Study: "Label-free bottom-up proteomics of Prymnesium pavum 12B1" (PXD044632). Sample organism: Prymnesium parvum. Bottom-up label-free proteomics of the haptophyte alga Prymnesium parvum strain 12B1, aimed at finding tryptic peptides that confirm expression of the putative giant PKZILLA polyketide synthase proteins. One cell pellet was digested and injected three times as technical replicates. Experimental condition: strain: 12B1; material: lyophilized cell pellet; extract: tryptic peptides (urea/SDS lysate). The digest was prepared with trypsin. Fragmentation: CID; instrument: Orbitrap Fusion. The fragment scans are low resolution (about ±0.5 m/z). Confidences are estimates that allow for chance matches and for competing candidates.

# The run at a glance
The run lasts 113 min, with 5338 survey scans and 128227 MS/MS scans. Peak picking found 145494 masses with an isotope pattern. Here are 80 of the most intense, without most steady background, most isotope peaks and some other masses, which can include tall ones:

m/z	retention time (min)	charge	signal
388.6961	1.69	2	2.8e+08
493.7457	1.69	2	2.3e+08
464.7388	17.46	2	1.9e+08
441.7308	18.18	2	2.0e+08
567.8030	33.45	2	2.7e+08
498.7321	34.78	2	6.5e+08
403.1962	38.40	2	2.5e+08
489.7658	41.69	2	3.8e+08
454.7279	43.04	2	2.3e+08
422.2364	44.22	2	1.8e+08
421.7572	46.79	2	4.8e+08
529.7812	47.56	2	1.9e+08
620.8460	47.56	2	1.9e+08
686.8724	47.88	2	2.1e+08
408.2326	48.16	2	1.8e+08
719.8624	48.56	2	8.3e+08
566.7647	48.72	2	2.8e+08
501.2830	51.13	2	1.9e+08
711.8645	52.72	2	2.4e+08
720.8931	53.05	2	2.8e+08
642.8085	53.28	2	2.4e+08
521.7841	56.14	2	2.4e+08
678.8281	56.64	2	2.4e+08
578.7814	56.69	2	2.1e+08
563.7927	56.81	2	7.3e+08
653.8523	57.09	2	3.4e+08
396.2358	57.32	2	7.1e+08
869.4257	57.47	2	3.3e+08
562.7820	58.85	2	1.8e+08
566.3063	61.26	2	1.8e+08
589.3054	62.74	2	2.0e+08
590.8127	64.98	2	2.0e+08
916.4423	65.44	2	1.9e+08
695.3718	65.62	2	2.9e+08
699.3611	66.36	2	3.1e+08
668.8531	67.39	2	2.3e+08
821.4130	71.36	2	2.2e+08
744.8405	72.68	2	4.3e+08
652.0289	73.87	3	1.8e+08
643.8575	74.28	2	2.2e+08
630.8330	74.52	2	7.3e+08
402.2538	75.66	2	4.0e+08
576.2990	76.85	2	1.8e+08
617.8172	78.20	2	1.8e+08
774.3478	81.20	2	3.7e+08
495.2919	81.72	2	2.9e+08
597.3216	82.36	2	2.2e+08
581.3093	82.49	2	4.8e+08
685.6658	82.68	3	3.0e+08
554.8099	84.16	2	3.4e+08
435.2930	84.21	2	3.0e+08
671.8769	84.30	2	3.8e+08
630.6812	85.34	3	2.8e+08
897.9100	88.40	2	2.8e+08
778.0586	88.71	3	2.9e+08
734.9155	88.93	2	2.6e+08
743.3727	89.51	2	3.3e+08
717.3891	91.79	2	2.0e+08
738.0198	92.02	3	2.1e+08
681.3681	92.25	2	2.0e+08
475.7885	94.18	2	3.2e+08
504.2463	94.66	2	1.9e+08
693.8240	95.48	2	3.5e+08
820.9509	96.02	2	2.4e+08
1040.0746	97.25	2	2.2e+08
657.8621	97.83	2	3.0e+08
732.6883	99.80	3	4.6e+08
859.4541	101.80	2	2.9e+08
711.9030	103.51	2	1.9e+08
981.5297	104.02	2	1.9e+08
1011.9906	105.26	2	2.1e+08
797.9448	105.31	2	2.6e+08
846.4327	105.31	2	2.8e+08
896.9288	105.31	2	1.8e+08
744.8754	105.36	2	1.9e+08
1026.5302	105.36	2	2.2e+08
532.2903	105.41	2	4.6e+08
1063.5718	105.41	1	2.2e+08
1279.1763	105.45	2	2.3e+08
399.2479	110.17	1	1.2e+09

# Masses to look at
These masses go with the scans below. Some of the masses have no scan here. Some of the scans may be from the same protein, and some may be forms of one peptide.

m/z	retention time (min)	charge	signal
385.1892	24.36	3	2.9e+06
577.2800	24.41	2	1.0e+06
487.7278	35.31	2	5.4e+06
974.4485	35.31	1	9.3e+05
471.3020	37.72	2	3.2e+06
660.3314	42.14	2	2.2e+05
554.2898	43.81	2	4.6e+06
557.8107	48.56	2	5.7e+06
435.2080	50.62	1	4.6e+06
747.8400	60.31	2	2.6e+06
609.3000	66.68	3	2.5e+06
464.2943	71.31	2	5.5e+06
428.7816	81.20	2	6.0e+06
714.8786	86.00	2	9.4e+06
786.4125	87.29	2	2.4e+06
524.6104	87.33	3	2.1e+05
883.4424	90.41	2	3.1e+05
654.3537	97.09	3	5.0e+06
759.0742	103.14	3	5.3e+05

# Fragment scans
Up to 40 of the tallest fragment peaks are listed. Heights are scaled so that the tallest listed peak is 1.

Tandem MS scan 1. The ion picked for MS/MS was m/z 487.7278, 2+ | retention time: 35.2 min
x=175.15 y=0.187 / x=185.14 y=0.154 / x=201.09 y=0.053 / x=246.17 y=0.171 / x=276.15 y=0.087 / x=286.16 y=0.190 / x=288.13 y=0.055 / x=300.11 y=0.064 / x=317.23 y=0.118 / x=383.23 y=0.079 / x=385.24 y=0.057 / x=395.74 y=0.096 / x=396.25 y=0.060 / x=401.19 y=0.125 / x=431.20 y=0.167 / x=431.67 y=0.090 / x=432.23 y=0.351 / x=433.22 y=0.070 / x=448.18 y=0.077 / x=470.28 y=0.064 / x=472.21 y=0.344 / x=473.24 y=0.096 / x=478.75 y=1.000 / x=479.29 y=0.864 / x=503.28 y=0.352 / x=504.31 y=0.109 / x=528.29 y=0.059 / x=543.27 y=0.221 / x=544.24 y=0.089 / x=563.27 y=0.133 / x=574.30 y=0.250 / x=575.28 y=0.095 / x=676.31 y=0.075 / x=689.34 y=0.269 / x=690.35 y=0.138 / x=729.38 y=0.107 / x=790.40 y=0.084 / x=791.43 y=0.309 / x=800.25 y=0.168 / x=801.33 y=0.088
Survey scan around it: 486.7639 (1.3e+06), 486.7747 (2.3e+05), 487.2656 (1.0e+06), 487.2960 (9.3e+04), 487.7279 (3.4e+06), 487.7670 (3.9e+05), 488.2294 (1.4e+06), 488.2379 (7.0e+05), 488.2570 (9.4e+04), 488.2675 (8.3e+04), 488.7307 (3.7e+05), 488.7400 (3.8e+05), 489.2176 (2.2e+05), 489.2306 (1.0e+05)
Ions assigned: 175.15 is y1 +R | 246.17 is y2 +A | 317.23 is y3 +A | 432.23 is y4 +D | 503.28 is y5 +A | 574.30 is y6 +A | 288.13 is y6^2 | 689.34 is y7 +D | 790.40 is y8 +T | 395.74 is y8^2 | 431.20 is y9^2 +A | 185.14 is b2 +[+42.0106]-AA | 286.16 is b3 +T | 401.19 is b4 +D | 472.21 is b5 +A | 543.27 is b6 +A | 729.38 is b8 +DA | 800.25 is b9 +A | 300.11 is y3-NH3 | 383.23 is b4-H2O | 478.75 is precursor-H2O^2 | 433.22 is y4 iso1 | 473.24 is b5 iso1 | 504.31 is y5 iso1 | 544.24 is b6 iso1 | 575.28 is y6 iso1 | 690.35 is y7 iso1 | 801.33 is b9 iso1
What it could be:
- [+42.0106]-AATDAADAAR [99%]
Protein: ABC transporter domain-containing protein (AB1Y20_015341, A0AB34K0K0)

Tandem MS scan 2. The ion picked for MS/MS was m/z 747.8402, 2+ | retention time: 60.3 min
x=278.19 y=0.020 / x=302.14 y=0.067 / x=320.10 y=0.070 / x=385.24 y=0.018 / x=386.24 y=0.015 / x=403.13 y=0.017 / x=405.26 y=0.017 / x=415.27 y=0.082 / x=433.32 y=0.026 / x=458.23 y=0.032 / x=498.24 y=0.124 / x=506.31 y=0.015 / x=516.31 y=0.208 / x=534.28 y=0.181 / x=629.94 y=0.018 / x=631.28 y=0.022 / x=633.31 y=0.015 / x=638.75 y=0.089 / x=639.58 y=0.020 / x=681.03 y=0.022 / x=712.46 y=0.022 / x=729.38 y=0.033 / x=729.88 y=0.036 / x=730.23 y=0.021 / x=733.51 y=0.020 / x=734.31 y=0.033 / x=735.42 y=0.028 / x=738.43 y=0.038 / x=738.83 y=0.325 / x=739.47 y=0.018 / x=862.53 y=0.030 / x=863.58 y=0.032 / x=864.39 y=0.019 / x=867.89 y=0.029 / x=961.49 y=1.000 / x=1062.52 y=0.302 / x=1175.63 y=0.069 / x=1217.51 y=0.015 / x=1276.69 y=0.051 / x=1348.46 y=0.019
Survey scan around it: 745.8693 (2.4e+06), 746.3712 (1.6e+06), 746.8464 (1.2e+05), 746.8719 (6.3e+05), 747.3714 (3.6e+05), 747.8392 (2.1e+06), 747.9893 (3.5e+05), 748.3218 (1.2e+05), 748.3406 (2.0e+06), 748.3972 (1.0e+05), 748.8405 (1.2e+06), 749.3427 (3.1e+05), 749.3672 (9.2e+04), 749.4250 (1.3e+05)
Ions assigned: 278.19 is y2 +MK | 961.49 is y8 | 1062.52 is y9 +T | 1175.63 is y10 +L | 1276.69 is y11 +T | 638.75 is y11^2 | 320.10 is b3 +SMT | 433.32 is b4 +L | 534.28 is b5 +T | 631.28 is b6 +P | 1217.51 is b11 | 302.14 is b3-H2O | 415.27 is b4-H2O | 516.31 is b5-H2O | 738.83 is precursor-H2O^2
What it could be:
- SMTLTPEEEAQMK [99%]
Protein: ABC transporter domain-containing protein (AB1Y20_015341, A0AB34K0K0)

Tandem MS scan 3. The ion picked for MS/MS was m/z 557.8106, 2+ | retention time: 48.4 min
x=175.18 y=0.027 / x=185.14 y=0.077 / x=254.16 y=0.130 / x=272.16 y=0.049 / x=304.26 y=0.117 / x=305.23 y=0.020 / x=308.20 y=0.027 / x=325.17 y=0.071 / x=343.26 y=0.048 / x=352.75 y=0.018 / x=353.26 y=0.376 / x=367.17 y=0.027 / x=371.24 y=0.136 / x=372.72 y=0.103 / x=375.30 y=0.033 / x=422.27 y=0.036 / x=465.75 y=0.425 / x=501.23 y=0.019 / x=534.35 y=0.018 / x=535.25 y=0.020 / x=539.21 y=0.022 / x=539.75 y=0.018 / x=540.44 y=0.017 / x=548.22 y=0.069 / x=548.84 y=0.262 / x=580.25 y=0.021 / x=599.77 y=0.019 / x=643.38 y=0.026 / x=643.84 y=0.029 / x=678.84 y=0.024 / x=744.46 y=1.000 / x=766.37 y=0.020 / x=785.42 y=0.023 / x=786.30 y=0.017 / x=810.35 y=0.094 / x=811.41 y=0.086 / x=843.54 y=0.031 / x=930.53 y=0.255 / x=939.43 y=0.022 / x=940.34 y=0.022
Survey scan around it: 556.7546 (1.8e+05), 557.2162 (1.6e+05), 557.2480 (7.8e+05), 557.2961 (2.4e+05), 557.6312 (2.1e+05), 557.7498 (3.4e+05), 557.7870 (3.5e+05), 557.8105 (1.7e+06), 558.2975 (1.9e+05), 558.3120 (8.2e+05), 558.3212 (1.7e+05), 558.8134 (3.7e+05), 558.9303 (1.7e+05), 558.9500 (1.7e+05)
Ions assigned: 175.18 is y1 +R | 375.30 is y3 +TV | 744.46 is y7 | 372.72 is y7^2 | 843.54 is y8 +V | 422.27 is y8^2 | 930.53 is y9 +S | 465.75 is y9^2 | 185.14 is b2 +AL | 272.16 is b3 +S | 371.24 is b4 +V | 254.16 is b3-H2O | 353.26 is b4-H2O | 343.26 is a4 | 548.84 is precursor-H2O^2
What it could be:
- ALSVPNSATVR [99%]
Protein: ABC transporter domain-containing protein (AB1Y20_015341, A0AB34K0K0)

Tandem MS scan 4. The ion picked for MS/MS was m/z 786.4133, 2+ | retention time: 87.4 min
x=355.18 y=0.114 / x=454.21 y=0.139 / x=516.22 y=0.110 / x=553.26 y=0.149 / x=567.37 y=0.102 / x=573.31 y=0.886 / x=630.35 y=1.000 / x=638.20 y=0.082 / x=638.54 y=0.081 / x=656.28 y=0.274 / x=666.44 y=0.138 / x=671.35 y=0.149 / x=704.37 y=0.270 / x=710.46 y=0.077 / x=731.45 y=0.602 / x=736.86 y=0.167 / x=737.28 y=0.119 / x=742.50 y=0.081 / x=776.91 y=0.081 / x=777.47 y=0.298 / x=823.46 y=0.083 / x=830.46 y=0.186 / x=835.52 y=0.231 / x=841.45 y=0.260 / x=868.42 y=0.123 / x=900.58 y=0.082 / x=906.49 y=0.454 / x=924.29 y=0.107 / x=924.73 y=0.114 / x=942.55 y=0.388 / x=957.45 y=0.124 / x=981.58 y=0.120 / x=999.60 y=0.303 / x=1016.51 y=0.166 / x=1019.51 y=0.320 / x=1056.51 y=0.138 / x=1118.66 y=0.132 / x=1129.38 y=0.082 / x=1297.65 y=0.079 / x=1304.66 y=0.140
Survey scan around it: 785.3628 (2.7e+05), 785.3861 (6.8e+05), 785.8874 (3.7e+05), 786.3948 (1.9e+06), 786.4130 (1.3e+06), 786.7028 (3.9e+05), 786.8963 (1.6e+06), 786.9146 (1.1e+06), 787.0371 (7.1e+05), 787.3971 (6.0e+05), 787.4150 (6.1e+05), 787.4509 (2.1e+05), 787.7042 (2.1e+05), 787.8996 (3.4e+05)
Ions assigned: 573.31 is y5 | 630.35 is y6 +G | 731.45 is y7 +T | 830.46 is y8 +V | 1016.51 is y10 +DA | 671.35 is b6 | 742.50 is b7 +A | 841.45 is b8 +V | 942.55 is b9 +T | 999.60 is b10 +G | 823.46 is b8-H2O | 981.58 is b10-H2O | 777.47 is precursor-H2O^2
What it could be:
- LETVLDAVTGPATER [99%]
Protein: ABC transporter domain-containing protein (AB1Y20_015341, A0AB34K0K0)

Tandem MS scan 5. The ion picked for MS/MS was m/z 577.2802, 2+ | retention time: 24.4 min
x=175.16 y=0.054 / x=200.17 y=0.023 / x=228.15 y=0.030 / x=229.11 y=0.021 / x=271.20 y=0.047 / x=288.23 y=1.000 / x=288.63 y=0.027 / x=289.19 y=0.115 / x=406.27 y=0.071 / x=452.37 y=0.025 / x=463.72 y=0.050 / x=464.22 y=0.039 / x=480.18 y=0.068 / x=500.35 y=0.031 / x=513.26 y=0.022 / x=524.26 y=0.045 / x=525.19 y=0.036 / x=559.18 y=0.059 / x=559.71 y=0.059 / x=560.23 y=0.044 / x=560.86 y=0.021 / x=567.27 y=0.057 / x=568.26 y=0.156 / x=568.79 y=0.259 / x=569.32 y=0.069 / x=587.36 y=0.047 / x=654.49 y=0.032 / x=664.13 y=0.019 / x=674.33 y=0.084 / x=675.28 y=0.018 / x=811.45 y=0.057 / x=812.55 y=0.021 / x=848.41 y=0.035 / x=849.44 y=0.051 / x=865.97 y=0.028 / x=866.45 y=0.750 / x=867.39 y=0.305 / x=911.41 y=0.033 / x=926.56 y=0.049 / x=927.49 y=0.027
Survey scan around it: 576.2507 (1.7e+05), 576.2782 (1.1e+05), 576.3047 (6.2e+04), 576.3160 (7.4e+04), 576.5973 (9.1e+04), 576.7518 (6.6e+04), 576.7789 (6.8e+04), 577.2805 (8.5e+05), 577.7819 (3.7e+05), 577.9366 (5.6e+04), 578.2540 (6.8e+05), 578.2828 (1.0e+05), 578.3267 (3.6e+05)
Ions assigned: 175.16 is y1 +R | 288.23 is y2 +I | 500.35 is y4 +PD | 587.36 is y5 +S | 674.33 is y6 +S | 811.45 is y7 +H | 406.27 is y7^2 | 926.56 is y8 +D | 463.72 is y8^2 | 228.15 is b2 +NL | 480.18 is b4 +DH | 567.27 is b5 +S | 866.45 is b8 +SPD | 271.20 is y2-NH3 | 848.41 is b8-H2O | 849.44 is b8-NH3 | 200.17 is a2 | 452.37 is a4 | 568.26 is precursor-H2O^2 | 675.28 is y6 iso1 | 812.55 is y7 iso1 | 867.39 is b8 iso1 | 927.49 is y8 iso1
What it could be:
- NLDHSSPDIR [99%]
Protein: ABC transporter domain-containing protein (AB1Y20_015341, A0AB34K0K0)

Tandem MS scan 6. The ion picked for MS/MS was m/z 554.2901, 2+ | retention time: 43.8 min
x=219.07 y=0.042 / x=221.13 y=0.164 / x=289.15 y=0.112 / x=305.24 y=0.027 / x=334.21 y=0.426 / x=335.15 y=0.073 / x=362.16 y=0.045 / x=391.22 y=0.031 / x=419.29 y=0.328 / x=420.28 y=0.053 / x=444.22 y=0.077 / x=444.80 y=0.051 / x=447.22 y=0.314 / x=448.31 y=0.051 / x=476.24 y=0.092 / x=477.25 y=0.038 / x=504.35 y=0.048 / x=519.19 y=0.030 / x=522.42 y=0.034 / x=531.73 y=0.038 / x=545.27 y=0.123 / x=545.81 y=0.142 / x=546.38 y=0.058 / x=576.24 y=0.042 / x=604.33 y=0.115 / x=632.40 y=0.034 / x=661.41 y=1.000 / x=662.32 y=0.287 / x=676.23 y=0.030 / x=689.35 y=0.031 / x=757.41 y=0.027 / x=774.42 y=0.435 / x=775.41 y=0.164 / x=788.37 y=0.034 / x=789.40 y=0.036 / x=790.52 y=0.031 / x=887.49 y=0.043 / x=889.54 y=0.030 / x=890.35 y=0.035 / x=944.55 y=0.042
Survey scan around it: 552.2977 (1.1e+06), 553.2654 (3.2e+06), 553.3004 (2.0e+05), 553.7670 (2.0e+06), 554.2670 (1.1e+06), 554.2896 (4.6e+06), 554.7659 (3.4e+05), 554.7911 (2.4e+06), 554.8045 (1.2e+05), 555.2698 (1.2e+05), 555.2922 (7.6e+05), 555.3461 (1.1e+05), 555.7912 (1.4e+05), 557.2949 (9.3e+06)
Ions assigned: 305.24 is y3 +TGK | 362.16 is y4 +G | 476.24 is y5 +N | 604.33 is y6 +Q | 661.41 is y7 +G | 774.42 is y8 +I | 221.13 is b2 +YG | 334.21 is b3 +L | 447.22 is b4 +I | 504.35 is b5 +G | 632.40 is b6 +Q | 757.41 is y8-NH3 | 419.29 is a4 | 545.27 is precursor-H2O^2 | 448.31 is b4 iso1 | 477.25 is y5 iso1 | 662.32 is y7 iso1 | 775.41 is y8 iso1
What it could be:
- YGLIGQNGTGK [99%]
Protein: ABC transporter domain-containing protein (AB1Y20_015341, A0AB34K0K0)

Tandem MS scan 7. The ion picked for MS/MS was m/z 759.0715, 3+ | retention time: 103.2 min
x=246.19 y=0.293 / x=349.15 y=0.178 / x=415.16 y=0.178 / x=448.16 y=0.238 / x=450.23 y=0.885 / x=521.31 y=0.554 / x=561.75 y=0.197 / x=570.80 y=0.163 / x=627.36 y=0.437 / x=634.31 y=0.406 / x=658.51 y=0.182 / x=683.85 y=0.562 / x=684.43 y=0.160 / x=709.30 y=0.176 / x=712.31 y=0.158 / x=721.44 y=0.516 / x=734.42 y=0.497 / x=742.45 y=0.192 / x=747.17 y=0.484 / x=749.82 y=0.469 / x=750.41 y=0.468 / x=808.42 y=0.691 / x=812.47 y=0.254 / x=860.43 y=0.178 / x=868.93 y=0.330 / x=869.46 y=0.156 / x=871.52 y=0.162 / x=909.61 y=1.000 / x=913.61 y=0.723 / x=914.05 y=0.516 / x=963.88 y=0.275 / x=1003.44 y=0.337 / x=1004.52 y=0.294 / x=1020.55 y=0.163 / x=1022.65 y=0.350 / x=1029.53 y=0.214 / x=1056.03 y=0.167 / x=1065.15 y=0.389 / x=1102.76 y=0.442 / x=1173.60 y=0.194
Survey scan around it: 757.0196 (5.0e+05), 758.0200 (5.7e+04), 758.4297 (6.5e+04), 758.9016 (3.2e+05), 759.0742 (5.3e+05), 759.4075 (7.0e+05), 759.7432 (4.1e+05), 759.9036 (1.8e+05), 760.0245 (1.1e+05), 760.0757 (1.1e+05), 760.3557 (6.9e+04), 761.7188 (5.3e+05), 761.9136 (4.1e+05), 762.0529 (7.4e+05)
Ions assigned: 349.15 is y3 +MAK | 450.23 is y4 +T | 521.31 is y5 +A | 634.31 is y6 +L | 721.44 is y7 +S | 808.42 is y8 +S | 909.61 is y9 +T | 1022.65 is y10 +L | 742.45 is b8 | 871.52 is b9 +E | 570.80 is b12^2 +PTA | 627.36 is b13^2 +L | 683.85 is b14^2 +L | 734.42 is b15^2 +T | 913.61 is b19^2 | 963.88 is b20^2 +T | 1029.53 is b21^2 +M | 1065.15 is b22^2 +A | 561.75 is b12-H2O^2 | 812.47 is b17-H2O^2 | 1020.55 is b21-H2O^2 | 1056.03 is b22-H2O^2 | 869.46 is b18-NH3^2 or b18-H2O^2
What it could be:
- KGTIAAEAEPTALLTSSLATMAK [99%]
Protein: ABC transporter domain-containing protein (AB1Y20_015341, A0AB34K0K0)

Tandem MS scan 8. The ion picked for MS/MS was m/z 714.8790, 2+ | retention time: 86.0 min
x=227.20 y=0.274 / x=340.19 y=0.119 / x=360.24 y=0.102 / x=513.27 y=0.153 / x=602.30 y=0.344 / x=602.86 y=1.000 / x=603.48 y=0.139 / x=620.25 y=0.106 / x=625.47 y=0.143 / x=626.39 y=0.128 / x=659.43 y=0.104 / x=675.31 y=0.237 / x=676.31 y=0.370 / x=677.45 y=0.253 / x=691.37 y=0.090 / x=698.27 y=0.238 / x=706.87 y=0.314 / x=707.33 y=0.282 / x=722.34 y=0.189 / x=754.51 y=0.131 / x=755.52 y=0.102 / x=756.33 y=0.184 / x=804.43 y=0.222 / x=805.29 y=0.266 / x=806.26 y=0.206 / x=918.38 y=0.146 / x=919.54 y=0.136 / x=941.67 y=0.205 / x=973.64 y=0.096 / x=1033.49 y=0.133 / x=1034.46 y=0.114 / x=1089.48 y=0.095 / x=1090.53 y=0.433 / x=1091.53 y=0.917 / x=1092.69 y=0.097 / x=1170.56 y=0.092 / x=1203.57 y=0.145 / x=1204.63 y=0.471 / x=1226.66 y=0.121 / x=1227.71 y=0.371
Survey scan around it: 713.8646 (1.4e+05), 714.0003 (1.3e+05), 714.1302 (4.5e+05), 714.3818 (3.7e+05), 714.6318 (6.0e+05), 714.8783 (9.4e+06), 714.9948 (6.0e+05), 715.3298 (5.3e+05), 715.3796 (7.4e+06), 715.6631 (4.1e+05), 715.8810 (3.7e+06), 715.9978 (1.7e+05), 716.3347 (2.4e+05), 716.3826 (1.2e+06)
Ions assigned: 360.24 is y4 | 675.31 is y7 +GEE | 804.43 is y8 +E | 1089.48 is y11 +GDL | 227.20 is b2 +LL | 340.19 is b3 +I | 625.47 is b6 +GDL | 754.51 is b7 +E | 706.87 is precursor-NH3^2
What it could be:
- LLIGDLEGEEGVGK [90%]
Protein: ABC transporter domain-containing protein (AB1Y20_015341, A0AB34K0K0)

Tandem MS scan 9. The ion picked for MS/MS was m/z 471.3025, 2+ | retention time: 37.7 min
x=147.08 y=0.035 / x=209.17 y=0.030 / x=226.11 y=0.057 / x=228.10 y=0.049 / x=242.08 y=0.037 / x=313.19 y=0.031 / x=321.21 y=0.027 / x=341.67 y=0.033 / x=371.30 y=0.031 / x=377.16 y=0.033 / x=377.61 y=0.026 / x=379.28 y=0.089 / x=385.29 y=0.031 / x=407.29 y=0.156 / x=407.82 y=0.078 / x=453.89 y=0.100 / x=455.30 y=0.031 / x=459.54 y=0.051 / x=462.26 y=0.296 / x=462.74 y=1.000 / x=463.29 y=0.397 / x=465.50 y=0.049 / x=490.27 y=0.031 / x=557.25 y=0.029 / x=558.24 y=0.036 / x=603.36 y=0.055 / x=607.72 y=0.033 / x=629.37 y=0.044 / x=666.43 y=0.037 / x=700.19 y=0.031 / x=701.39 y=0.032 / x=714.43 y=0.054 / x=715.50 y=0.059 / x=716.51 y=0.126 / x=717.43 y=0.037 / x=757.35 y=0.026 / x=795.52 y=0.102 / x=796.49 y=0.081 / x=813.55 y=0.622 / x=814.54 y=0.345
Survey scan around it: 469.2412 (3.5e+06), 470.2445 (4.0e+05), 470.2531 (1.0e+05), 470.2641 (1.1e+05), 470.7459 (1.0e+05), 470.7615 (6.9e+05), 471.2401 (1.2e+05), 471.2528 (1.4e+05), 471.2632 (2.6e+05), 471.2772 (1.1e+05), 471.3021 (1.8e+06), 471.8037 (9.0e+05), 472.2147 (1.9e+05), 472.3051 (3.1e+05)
Ions assigned: 147.08 is y1 +K | 490.27 is y4 +TLE | 603.36 is y5 +L | 716.51 is y6 +I | 813.55 is y7 +P | 407.29 is y7^2 | 226.11 is b2 +KP | 666.43 is b6 | 795.52 is b7 +E | 371.30 is y3-H2O | 209.17 is b2-NH3 | 321.21 is b3-H2O | 462.74 is precursor-H2O^2 | 463.29 is precursor-NH3^2 | 717.43 is y6 iso1 | 814.54 is y7 iso1
What it could be:
- KPILTLEK [99%]
Protein: ABC transporter domain-containing protein (AB1Y20_015341, A0AB34K0K0)

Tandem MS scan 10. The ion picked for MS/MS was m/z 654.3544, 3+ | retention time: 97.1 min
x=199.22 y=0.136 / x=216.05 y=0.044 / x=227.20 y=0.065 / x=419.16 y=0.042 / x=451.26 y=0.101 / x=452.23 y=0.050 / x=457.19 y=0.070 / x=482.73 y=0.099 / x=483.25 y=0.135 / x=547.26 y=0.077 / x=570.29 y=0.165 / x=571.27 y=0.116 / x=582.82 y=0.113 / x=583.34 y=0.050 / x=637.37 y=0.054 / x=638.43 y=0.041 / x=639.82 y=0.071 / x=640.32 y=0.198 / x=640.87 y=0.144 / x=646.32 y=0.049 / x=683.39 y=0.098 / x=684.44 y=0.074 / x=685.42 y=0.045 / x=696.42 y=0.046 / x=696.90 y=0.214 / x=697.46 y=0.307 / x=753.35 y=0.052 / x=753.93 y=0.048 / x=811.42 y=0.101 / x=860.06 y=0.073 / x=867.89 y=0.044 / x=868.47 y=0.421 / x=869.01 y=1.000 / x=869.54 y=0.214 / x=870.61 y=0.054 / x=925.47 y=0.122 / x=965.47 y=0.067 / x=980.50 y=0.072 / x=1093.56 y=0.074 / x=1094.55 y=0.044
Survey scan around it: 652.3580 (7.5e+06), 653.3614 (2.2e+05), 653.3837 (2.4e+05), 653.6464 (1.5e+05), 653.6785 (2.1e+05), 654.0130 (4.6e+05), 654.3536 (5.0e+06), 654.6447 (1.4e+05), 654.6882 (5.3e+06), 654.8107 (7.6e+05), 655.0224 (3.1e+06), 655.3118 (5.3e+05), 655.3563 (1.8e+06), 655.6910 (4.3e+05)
Ions assigned: 451.26 is y3 +LYR | 637.37 is y5 +SV | 483.25 is y8^2 +PTE | 582.82 is y10^2 +AK | 640.32 is y11^2 +D | 696.42 is y12^2 +I | 867.89 is y15^2 +DDL | 227.20 is b2 +LL | 457.19 is b4 +DD | 570.29 is b5 +L | 683.39 is b6 +I | 980.50 is b9-NH3 | 697.46 is b13-H2O^2 | 199.22 is a2
What it could be:
- LLDDLIDAKPTESVLYR [99%]
Protein: ABC transporter domain-containing protein (AB1Y20_015341, A0AB34K0K0)

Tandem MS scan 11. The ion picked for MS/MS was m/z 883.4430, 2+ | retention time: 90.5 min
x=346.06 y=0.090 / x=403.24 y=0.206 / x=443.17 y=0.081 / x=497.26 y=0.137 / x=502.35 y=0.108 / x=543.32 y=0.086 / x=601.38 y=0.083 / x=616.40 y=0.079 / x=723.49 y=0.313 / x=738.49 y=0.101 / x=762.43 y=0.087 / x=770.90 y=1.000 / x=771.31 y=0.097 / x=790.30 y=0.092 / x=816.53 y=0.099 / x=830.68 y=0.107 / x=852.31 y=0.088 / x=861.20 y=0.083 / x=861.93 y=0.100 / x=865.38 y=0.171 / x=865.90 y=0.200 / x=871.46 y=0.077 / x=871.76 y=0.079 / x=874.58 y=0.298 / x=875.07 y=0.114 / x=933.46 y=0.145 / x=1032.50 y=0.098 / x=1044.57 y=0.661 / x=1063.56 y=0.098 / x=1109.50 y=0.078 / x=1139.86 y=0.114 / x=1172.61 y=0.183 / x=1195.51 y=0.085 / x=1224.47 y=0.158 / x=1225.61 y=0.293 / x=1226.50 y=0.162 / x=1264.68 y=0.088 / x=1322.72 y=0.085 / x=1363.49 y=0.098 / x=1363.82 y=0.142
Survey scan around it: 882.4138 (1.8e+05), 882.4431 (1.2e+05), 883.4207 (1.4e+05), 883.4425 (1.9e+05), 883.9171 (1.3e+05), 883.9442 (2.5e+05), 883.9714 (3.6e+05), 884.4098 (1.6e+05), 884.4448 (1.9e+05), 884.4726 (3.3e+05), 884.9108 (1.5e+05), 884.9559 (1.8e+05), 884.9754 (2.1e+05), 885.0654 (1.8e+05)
Ions assigned: 403.24 is y5 | 502.35 is y6 +V | 601.38 is y7 +V | 933.46 is y10 +GM[+15.9949]Q | 1225.61 is y12 +YE | 1264.68 is b12 | 1363.82 is b13 +V | 1044.57 is y11-H2O | 874.58 is precursor-H2O^2 | 1226.50 is y12 iso1
What it could be:
- SVIGALYEGM[+15.9949]QVVGGGGR [90%]
Protein: ABC transporter domain-containing protein (AB1Y20_015341, A0AB34K0K0)

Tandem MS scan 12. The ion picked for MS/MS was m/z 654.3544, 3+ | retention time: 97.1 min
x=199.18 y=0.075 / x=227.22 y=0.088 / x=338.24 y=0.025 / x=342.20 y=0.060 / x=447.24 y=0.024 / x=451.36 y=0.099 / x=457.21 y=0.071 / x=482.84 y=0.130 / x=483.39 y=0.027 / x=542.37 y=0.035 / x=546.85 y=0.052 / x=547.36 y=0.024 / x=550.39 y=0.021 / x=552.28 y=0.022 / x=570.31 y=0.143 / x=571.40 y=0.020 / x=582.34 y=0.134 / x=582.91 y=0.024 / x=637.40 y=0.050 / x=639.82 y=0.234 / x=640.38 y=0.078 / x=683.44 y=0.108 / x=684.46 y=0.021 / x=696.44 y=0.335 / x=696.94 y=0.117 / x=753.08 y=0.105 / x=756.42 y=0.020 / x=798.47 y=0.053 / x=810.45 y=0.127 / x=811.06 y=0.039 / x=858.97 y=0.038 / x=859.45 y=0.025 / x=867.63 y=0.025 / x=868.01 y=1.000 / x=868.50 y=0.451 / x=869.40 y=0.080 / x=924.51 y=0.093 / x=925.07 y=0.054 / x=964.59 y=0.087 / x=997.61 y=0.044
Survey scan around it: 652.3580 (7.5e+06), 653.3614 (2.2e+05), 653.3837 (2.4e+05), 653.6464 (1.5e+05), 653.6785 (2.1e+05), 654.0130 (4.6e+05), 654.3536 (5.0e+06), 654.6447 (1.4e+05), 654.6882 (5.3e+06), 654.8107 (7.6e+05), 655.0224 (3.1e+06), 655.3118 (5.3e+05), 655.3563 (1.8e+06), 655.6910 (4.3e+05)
The same precursor as scan 10 and at about the same time. Recurring here: scan 10's b6, y3, y5, y8^2, y10^2, y11^2, y12^2 and y15^2.
Ions assigned: 338.24 is y2 +YR | 451.36 is y3 +L | 550.39 is y4 +V | 637.40 is y5 +S | 867.63 is y7 +TE | 964.59 is y8 +P | 482.84 is y8^2 | 546.85 is y9^2 +K | 582.34 is y10^2 +A | 639.82 is y11^2 +D | 696.44 is y12^2 +I | 753.08 is y13^2 +L | 810.45 is y14^2 +D | 868.01 is y15^2 +D | 924.51 is y16^2 +L | 227.22 is b2 +LL | 342.20 is b3 +D | 457.21 is b4 +D | 570.31 is b5 +L | 683.44 is b6 +I | 798.47 is b7 +D | 997.61 is b9 +AK | 858.97 is y15-H2O^2 | 552.28 is b5-H2O | 199.18 is a2 | 542.37 is a5 | 571.40 is b5 iso1 | 684.46 is b6 iso1
What it could be:
- LLDDLIDAKPTESVLYR [99%]
Protein: ABC transporter domain-containing protein (AB1Y20_015341, A0AB34K0K0)

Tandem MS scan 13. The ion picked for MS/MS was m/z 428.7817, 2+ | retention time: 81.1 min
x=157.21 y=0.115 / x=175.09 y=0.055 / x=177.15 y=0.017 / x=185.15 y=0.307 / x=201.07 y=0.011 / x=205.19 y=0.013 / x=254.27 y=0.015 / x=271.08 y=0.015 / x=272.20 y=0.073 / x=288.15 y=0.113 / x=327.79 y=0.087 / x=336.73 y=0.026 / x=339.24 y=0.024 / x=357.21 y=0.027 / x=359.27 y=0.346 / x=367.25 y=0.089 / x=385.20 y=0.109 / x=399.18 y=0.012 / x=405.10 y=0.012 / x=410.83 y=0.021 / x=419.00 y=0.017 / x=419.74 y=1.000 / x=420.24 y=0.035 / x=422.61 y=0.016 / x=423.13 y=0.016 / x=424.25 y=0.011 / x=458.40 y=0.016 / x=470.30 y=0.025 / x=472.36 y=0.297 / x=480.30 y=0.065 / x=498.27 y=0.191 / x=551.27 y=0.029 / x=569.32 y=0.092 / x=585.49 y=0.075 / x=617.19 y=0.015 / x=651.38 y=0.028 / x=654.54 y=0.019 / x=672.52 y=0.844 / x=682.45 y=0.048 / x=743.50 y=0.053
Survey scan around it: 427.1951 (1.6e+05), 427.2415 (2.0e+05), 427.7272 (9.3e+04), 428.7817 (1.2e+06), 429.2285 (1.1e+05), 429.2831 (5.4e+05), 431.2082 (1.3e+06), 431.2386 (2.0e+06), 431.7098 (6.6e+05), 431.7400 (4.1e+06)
Ions assigned: 175.09 is y1 +R | 288.15 is y2 +L | 359.27 is y3 +A | 472.36 is y4 +L | 585.49 is y5 +L | 672.52 is y6 +S | 336.73 is y6^2 | 743.50 is y7 +A | 185.15 is b2 +LA | 272.20 is b3 +S | 385.20 is b4 +L | 498.27 is b5 +L | 569.32 is b6 +A | 682.45 is b7 +L | 327.79 is y6-H2O^2 | 367.25 is b4-H2O | 480.30 is b5-H2O | 551.27 is b6-H2O | 357.21 is a4 | 470.30 is a5 | 157.21 is a2 or y1-H2O | 419.74 is precursor-H2O^2
What it could be:
- LASLLALR [99%]
Protein: ABC transporter domain-containing protein (AB1Y20_015341, A0AB34K0K0)

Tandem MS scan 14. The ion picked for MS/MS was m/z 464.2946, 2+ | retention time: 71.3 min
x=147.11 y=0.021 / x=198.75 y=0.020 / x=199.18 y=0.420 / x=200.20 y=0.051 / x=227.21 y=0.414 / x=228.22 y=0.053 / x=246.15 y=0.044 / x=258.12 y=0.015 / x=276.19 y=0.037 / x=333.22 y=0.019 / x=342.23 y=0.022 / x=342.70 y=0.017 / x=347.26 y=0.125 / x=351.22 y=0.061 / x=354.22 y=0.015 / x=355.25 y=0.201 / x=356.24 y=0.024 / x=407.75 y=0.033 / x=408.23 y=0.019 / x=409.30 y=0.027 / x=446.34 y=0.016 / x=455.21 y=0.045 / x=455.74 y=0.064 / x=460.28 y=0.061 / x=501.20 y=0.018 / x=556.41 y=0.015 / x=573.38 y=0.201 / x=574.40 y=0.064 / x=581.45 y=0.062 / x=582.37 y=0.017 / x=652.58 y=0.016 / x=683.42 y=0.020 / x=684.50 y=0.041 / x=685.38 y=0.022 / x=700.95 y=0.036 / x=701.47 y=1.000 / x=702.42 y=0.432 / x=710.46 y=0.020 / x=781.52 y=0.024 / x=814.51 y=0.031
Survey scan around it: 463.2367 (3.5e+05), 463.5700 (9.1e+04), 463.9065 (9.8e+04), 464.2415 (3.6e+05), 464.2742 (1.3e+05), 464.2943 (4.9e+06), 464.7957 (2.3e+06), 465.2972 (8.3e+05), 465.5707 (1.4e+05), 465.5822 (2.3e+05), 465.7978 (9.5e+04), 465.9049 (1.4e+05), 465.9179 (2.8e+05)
Ions assigned: 147.11 is y1 +K | 276.19 is y2 +E | 347.26 is y3 +A | 460.28 is y4 +L | 573.38 is y5 +L | 701.47 is y6 +Q | 351.22 is y6^2 | 814.51 is y7 +I | 407.75 is y7^2 | 227.21 is b2 +LI | 355.25 is b3 +Q | 581.45 is b5 +LL | 781.52 is b7 +AE | 683.42 is y6-H2O | 684.50 is y6-NH3 | 199.18 is a2 | 356.24 is b3 iso1 | 574.40 is y5 iso1 | 582.37 is b5 iso1 | 685.38 is y6-NH3 iso1 | 702.42 is y6 iso1
What it could be:
- LIQLLAEK [99%]
Protein: ABC transporter domain-containing protein (AB1Y20_015341, A0AB34K0K0)

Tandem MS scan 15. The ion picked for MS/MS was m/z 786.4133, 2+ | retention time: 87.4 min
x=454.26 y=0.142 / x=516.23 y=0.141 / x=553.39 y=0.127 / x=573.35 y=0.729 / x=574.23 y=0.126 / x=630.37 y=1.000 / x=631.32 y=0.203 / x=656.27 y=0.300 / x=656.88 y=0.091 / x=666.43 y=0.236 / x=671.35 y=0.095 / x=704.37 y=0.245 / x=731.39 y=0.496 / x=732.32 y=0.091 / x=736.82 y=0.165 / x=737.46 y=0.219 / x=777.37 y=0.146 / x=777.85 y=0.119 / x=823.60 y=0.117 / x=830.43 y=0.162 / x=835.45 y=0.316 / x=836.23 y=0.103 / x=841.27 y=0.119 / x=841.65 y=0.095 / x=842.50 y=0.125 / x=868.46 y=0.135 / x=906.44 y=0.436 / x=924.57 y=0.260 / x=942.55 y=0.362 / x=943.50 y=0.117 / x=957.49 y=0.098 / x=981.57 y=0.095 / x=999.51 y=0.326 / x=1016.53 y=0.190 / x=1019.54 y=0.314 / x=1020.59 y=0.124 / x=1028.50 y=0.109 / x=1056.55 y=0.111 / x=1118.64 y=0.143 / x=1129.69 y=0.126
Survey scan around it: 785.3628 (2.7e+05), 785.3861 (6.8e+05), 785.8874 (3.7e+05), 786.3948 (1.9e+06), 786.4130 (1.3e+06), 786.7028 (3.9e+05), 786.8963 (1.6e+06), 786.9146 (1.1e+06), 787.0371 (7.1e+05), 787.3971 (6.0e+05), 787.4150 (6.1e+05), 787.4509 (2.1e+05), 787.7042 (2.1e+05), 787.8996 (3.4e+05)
The same precursor as scan 4 and at about the same time. Shared peaks include that scan's b6, b9, b10, y5, y6, y7, y8 and y10.
Ions assigned: 573.35 is y5 | 630.37 is y6 +G | 731.39 is y7 +T | 830.43 is y8 +V | 1016.53 is y10 +DA | 1129.69 is y11 +L | 671.35 is b6 | 942.55 is b9 +AVT | 999.51 is b10 +G | 924.57 is b9-H2O | 981.57 is b10-H2O | 777.37 is precursor-H2O^2 | 574.23 is y5 iso1 | 631.32 is y6 iso1 | 732.32 is y7 iso1 | 943.50 is b9 iso1
What it could be:
- LETVLDAVTGPATER [99%]
Protein: ABC transporter domain-containing protein (AB1Y20_015341, A0AB34K0K0)

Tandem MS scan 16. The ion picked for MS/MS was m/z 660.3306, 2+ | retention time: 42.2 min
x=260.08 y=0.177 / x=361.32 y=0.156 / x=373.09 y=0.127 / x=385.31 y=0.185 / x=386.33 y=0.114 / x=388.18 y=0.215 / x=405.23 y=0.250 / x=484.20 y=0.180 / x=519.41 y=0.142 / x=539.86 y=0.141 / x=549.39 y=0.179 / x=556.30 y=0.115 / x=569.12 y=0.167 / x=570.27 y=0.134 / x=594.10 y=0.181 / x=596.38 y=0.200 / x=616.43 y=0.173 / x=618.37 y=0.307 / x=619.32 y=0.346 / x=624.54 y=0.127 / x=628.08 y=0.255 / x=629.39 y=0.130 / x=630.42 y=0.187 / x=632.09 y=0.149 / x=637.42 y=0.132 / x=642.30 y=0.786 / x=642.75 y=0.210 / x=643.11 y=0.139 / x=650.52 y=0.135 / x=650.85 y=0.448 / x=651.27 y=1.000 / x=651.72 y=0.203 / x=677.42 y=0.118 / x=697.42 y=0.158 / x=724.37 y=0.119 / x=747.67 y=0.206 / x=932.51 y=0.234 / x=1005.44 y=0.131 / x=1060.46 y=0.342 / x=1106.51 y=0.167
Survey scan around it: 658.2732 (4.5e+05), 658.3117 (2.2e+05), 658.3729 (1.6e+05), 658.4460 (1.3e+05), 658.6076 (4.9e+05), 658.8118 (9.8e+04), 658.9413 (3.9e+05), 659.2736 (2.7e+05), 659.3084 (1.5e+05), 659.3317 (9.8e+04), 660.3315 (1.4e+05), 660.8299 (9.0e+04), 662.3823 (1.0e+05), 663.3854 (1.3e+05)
Ions assigned: 361.32 is y3 +TLK | 519.41 is y5 +AS | 618.37 is y6 +V | 932.51 is y9 +NAE | 260.08 is b2 +C[+57.0215]V | 388.18 is b3 +Q | 484.20 is b4-H2O | 556.30 is b5-NH3 | 1060.46 is y10 or b10 | 651.27 is precursor-H2O^2
What it could be:
- C[+57.0215]VQNAEVASTLK [99%]
Protein: ABC transporter domain-containing protein (AB1Y20_015341, A0AB34K0K0)

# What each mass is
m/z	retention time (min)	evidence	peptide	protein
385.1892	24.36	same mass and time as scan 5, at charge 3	NLDHSSPDIR	ABC transporter domain-containing protein (A0AB34K0K0)
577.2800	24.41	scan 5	NLDHSSPDIR	ABC transporter domain-containing protein (A0AB34K0K0)
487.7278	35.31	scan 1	[+42.0106]-AATDAADAAR	ABC transporter domain-containing protein (A0AB34K0K0)
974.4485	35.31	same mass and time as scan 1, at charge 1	[+42.0106]-AATDAADAAR	ABC transporter domain-containing protein (A0AB34K0K0)
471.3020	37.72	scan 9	KPILTLEK	ABC transporter domain-containing protein (A0AB34K0K0)
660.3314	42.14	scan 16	C[+57.0215]VQNAEVASTLK	ABC transporter domain-containing protein (A0AB34K0K0)
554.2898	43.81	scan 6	YGLIGQNGTGK	ABC transporter domain-containing protein (A0AB34K0K0)
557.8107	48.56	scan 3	ALSVPNSATVR	ABC transporter domain-containing protein (A0AB34K0K0)
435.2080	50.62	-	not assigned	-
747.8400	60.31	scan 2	SMTLTPEEEAQMK	ABC transporter domain-containing protein (A0AB34K0K0)
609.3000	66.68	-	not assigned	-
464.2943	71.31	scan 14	LIQLLAEK	ABC transporter domain-containing protein (A0AB34K0K0)
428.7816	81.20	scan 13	LASLLALR	ABC transporter domain-containing protein (A0AB34K0K0)
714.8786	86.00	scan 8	LLIGDLEGEEGVGK	ABC transporter domain-containing protein (A0AB34K0K0)
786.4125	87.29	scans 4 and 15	LETVLDAVTGPATER	ABC transporter domain-containing protein (A0AB34K0K0)
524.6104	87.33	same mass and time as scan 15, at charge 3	LETVLDAVTGPATER	ABC transporter domain-containing protein (A0AB34K0K0)
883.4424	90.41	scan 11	SVIGALYEGM[+15.9949]QVVGGGGR	ABC transporter domain-containing protein (A0AB34K0K0)
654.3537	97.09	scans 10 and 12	LLDDLIDAKPTESVLYR	ABC transporter domain-containing protein (A0AB34K0K0)
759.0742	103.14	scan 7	KGTIAAEAEPTALLTSSLATMAK	ABC transporter domain-containing protein (A0AB34K0K0)

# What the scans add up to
- Scans 1, 2, 3, 4, 5, 6, 7, 8, 9, 10, 11, 12, 13, 14, 15 and 16: 14 peptides of ABC transporter domain-containing protein (AB1Y20_015341, A0AB34K0K0). These scans cover residues 2-11, 13-40, 67-81, 138-160, 239-246, 272-289, 297-304, 345-356, 443-452, 610-620, 888-895, 937-950 and 999-1011 of its 1194 residues.